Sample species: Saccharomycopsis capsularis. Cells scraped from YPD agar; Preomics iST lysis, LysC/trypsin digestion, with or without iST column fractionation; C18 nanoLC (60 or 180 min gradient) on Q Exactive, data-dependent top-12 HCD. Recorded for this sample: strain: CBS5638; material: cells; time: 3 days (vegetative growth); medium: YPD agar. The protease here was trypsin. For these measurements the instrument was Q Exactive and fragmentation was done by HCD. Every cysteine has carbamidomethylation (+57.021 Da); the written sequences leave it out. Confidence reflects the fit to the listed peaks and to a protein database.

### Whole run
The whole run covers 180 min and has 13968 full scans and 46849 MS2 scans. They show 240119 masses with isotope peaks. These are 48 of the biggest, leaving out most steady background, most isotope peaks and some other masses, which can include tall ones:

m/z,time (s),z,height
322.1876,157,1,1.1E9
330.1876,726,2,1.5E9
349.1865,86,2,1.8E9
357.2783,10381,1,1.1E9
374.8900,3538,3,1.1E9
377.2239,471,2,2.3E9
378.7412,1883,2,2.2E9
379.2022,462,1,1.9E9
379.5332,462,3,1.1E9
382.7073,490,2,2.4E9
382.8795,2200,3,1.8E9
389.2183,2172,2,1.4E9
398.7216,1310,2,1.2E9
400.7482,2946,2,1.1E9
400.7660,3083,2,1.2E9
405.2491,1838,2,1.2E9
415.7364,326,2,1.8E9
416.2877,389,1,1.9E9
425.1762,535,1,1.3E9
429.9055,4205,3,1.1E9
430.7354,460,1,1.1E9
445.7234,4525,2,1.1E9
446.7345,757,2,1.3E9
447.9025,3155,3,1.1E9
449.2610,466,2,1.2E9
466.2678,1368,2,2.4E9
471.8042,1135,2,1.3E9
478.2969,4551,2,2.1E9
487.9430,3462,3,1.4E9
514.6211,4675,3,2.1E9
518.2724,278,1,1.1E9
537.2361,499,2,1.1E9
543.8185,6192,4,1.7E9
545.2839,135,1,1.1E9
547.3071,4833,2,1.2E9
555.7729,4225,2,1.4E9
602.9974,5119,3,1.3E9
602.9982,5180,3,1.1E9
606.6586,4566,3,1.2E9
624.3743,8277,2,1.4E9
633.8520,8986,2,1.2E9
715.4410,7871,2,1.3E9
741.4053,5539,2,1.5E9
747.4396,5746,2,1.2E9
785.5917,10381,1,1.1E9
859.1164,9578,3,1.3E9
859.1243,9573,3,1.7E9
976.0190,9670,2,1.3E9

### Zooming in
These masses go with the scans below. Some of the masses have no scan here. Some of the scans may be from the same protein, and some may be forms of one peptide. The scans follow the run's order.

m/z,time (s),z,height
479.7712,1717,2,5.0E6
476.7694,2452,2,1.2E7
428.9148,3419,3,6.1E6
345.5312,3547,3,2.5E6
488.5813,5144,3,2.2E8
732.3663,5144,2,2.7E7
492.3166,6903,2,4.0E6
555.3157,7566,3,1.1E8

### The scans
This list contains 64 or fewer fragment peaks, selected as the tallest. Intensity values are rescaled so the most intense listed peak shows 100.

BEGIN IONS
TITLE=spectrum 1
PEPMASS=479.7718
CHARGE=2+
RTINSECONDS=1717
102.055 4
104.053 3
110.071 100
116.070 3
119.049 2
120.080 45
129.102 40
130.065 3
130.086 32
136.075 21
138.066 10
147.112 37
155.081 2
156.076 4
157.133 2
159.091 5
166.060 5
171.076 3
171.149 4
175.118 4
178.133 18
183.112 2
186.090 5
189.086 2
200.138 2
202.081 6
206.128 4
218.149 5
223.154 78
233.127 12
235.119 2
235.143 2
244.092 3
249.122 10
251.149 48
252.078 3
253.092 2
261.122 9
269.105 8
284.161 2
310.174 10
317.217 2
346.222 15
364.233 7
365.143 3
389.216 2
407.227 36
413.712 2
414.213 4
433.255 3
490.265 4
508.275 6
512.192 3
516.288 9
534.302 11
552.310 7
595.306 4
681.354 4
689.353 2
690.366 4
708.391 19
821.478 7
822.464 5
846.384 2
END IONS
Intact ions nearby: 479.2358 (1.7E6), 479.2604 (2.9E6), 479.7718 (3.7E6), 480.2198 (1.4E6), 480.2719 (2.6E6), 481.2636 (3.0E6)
Peak assignments: 147.112 [y1+], 310.174 [y2+], 407.227 [y3+], 508.275 [y4+], 595.306 [y5+], 708.391 [y6+], 821.478 [y7+], 251.149 [b2+], 364.233 [b3+], 552.310 [b5+], 129.102 [y1-H2O+], 130.086 [y1-NH3+], 389.216 [y3-H2O+], 490.265 [y4-H2O+], 346.222 [b3-H2O+], 433.255 [b4-H2O+], 534.302 [b5-H2O+], 223.154 [a2+], 171.076 [int(ST-H2O)], 189.086 [int(ST)], 233.127 [int(PY-CO)], 261.122 [int(PY)], 110.071 [H immonium], 136.075 [Y immonium]
Call: HILSTPYK
Assignment confidence: 0.99
From: a variant or close relative of Non-specific serine/threonine protein kinase (DASC09_035420, A0AAV5QNW4, Saccharomycopsis crataegensis)

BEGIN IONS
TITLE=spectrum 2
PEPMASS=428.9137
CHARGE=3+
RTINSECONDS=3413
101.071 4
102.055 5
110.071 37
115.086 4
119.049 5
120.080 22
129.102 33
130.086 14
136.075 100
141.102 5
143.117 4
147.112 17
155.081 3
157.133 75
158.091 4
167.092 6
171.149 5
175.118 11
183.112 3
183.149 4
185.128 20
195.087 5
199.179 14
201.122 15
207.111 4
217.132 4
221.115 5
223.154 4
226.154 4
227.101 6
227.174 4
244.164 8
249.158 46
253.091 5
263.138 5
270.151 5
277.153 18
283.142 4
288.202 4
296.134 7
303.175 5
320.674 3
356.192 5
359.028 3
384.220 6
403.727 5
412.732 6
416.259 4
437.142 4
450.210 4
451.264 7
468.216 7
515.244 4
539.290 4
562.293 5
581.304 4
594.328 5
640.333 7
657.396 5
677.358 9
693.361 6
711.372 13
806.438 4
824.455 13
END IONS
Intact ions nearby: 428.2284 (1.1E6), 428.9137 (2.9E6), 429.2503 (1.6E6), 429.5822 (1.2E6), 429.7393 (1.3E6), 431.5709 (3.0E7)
Peak assignments: 147.112 [y1+], 244.164 [y2+], 539.290 [y5+], 270.151 [y5++], 640.333 [y6+], 320.674 [y6++], 711.372 [y7+], 356.192 [y7++], 824.455 [y8+], 412.732 [y8++], 185.128 [b2+], 129.102 [y1-H2O+], 130.086 [y1-NH3+], 226.154 [y2-H2O+], 384.220 [y4-H2O+], 693.361 [y7-H2O+], 806.438 [y8-H2O+], 403.727 [y8-H2O++], 157.133 [a2+], 167.092 [int(HG-CO)], 195.087 [int(HG)], 199.179 [int(LI-CO)], 227.174 [int(LI)], 249.158 [int(LY-CO)], 277.153 [int(LY)], 296.134 [int(THG)], 110.071 [H immonium], 136.075 [Y immonium]
Call: ALYLIATHGTPK
Assignment confidence: 0.99
From: non-specific serine/threonine protein kinase (DASC09_003050, A0AAV5QDF5, Saccharomycopsis crataegensis)

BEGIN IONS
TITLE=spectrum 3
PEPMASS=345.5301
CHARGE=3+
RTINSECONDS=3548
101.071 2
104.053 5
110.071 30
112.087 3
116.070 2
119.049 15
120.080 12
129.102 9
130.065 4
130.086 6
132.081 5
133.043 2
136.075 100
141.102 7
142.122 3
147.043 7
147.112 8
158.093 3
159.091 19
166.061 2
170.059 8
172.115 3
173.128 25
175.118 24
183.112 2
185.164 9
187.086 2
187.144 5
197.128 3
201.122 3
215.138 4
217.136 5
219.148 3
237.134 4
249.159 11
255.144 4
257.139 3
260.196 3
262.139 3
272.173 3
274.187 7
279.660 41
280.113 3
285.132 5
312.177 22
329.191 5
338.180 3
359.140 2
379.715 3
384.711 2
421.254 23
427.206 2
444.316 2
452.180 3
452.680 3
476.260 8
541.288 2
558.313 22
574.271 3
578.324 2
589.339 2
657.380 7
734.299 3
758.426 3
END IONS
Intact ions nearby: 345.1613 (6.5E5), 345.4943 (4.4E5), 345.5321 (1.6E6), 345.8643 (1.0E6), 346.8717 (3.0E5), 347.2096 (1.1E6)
Peak assignments: 175.118 [y1+], 274.187 [y2+], 421.254 [y3+], 558.313 [y4+], 279.660 [y4++], 657.380 [y5+], 329.191 [y5++], 758.426 [y6+], 379.715 [y6++], 158.093 [y1-NH3+], 541.288 [y4-NH3+], 249.159 [a2+], 173.128 [int(TV-CO)], 183.112 [int(TV-H2O)], 187.144 [int(LT-CO)], 197.128 [int(LT-H2O)], 201.122 [int(TV)], 215.138 [int(LT)], 237.134 [int(VH)], 257.139 [int(HF-CO)], 285.132 [int(HF)], 338.180 [int(TVH)], 110.071 [H immonium], 112.087 [R-NH3 immonium], 120.080 [F immonium], 136.075 [Y immonium]
Call: YLTVHFVR
Assignment confidence: 0.99
From: Ubiquitin carboxyl-terminal hydrolase (DASC09_002080, A0AAV5QDI7, Saccharomycopsis crataegensis)

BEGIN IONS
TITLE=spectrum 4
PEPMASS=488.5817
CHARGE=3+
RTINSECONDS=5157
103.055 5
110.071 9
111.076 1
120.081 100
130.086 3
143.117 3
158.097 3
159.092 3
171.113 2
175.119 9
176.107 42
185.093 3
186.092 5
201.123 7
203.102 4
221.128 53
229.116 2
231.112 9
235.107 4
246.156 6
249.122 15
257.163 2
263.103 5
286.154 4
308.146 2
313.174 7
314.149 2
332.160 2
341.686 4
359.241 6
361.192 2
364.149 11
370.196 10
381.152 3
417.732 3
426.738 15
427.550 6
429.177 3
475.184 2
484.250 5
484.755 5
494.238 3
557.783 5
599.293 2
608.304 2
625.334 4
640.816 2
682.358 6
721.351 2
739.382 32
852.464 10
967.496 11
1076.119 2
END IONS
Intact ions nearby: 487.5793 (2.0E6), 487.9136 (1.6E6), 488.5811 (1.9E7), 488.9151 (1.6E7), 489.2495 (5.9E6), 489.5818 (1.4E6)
Peak assignments: 175.119 [y1+], 246.156 [y2+], 359.241 [y3+], 625.334 [y5+], 313.174 [y5++], 682.358 [y6+], 341.686 [y6++], 739.382 [y7+], 370.196 [y7++], 852.464 [y8+], 426.738 [y8++], 967.496 [y9+], 484.250 [y9++], 557.783 [y10++], 608.304 [y11++], 249.122 [b2+], 361.192 [y7-H2O++], 417.732 [y8-H2O++], 599.293 [y11-H2O++], 231.112 [b2-H2O+], 332.160 [b3-H2O+], 221.128 [a2+], 143.117 [int(LG-CO)], 171.113 [int(LG)], 185.093 [int(TT-H2O)], 201.123 [int(DL-CO)], 203.102 [int(TT)], 229.116 [int(DL)], 235.107 [int(FD-CO)], 263.103 [int(FD)], 364.149 [int(TFD)], 381.152 [int(GGHE)], 110.071 [H immonium], 120.081 [F immonium], 111.076 [H immonium isotope], 484.755 [y9++ isotope]
Call: FTTFDLGGHELAR
Assignment confidence: 0.99
From: Small COPII coat GTPase SAR1 (DASC09_042780, A0AAV5QQ84, Saccharomycopsis crataegensis)

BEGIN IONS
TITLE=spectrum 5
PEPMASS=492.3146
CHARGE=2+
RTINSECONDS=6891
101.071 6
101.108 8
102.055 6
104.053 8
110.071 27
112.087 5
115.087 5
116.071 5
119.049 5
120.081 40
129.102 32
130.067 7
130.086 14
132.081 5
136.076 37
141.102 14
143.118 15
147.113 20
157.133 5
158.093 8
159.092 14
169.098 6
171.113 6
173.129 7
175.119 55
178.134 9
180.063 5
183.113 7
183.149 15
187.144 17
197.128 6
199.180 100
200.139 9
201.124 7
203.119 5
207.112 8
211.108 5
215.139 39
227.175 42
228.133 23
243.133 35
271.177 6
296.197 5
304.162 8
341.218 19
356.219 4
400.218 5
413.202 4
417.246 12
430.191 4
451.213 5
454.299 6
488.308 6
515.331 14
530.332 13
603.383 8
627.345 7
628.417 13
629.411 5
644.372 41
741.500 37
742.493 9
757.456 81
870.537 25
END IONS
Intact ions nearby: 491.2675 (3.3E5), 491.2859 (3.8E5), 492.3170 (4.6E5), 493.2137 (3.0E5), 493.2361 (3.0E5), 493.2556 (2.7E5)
Peak assignments: 175.119 [y1+], 304.162 [y2+], 417.246 [y3+], 530.332 [y4+], 644.372 [y5+], 757.456 [y6+], 870.537 [y7+], 227.175 [b2+], 454.299 [b4+], 158.093 [y1-NH3+], 400.218 [y3-NH3+], 627.345 [y5-NH3+], 199.180 [a2+], 341.218 [int(LLN)], 356.219 [int(LLE)], 102.055 [E immonium], 112.087 [R-NH3 immonium]
Call: LLLNLLER
Assignment confidence: 0.99
From: Non-specific serine/threonine protein kinase (DASC09_035420, A0AAV5QNW4, Saccharomycopsis crataegensis)

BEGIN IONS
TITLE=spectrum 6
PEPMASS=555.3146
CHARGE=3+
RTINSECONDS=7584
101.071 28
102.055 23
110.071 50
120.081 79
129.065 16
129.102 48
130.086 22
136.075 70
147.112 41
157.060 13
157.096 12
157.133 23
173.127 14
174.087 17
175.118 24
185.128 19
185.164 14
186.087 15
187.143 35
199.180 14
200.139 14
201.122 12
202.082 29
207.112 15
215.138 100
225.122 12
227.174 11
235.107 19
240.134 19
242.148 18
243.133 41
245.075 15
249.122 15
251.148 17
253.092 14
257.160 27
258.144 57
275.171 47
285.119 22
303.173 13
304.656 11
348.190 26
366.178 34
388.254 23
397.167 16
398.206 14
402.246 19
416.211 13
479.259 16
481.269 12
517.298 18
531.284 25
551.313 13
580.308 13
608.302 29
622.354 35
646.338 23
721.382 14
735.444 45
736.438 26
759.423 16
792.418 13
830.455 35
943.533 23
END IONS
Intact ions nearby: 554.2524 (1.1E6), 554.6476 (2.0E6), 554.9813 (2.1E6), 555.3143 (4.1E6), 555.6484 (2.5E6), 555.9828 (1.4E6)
Peak assignments: 147.112 [y1+], 275.171 [y2+], 388.254 [y3+], 517.298 [y4+], 646.338 [y5+], 759.423 [y6+], 830.455 [y7+], 943.533 [y8+], 243.133 [b2+], 608.302 [b5+], 304.656 [b5++], 721.382 [b6+], 129.102 [y1-H2O+], 130.086 [y1-NH3+], 257.160 [y2-H2O+], 258.144 [y2-NH3+], 225.122 [b2-H2O+], 215.138 [a2+], 580.308 [a5+], 366.178 [int(LDH)], 479.259 [int(LDHL)], 101.071 [Q immonium], 102.055 [E immonium], 110.071 [H immonium]
Call: VE[Methyl]LDHLLAIEELQK
Assignment confidence: 0.85
From: Small COPII coat GTPase SAR1 (DASC09_042780, A0AAV5QQ84, Saccharomycopsis crataegensis)

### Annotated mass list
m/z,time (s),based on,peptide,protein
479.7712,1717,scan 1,HILSTPYK,a variant or close relative of Non-specific serine/threonine protein kinase (A0AAV5QNW4)
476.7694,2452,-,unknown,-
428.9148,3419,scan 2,ALYLIATHGTPK,non-specific serine/threonine protein kinase (A0AAV5QDF5)
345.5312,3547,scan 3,YLTVHFVR,Ubiquitin carboxyl-terminal hydrolase (A0AAV5QDI7)
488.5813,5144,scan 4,FTTFDLGGHELAR,Small COPII coat GTPase SAR1 (A0AAV5QQ84)
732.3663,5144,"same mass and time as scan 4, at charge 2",FTTFDLGGHELAR,Small COPII coat GTPase SAR1 (A0AAV5QQ84)
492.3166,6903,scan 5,LLLNLLER,Non-specific serine/threonine protein kinase (A0AAV5QNW4)
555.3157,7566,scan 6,VE[Methyl]LDHLLAIEELQK,Small COPII coat GTPase SAR1 (A0AAV5QQ84)

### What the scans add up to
- Scans 1 and 5: 2 peptides of Non-specific serine/threonine protein kinase (DASC09_035420, A0AAV5QNW4, Saccharomycopsis crataegensis) or of its close relatives.
- Scans 4 and 6: 2 peptides of Small COPII coat GTPase SAR1 (DASC09_042780, A0AAV5QQ84, Saccharomycopsis crataegensis). These scans cover residues 66-78 and 108-121 of its 190 residues.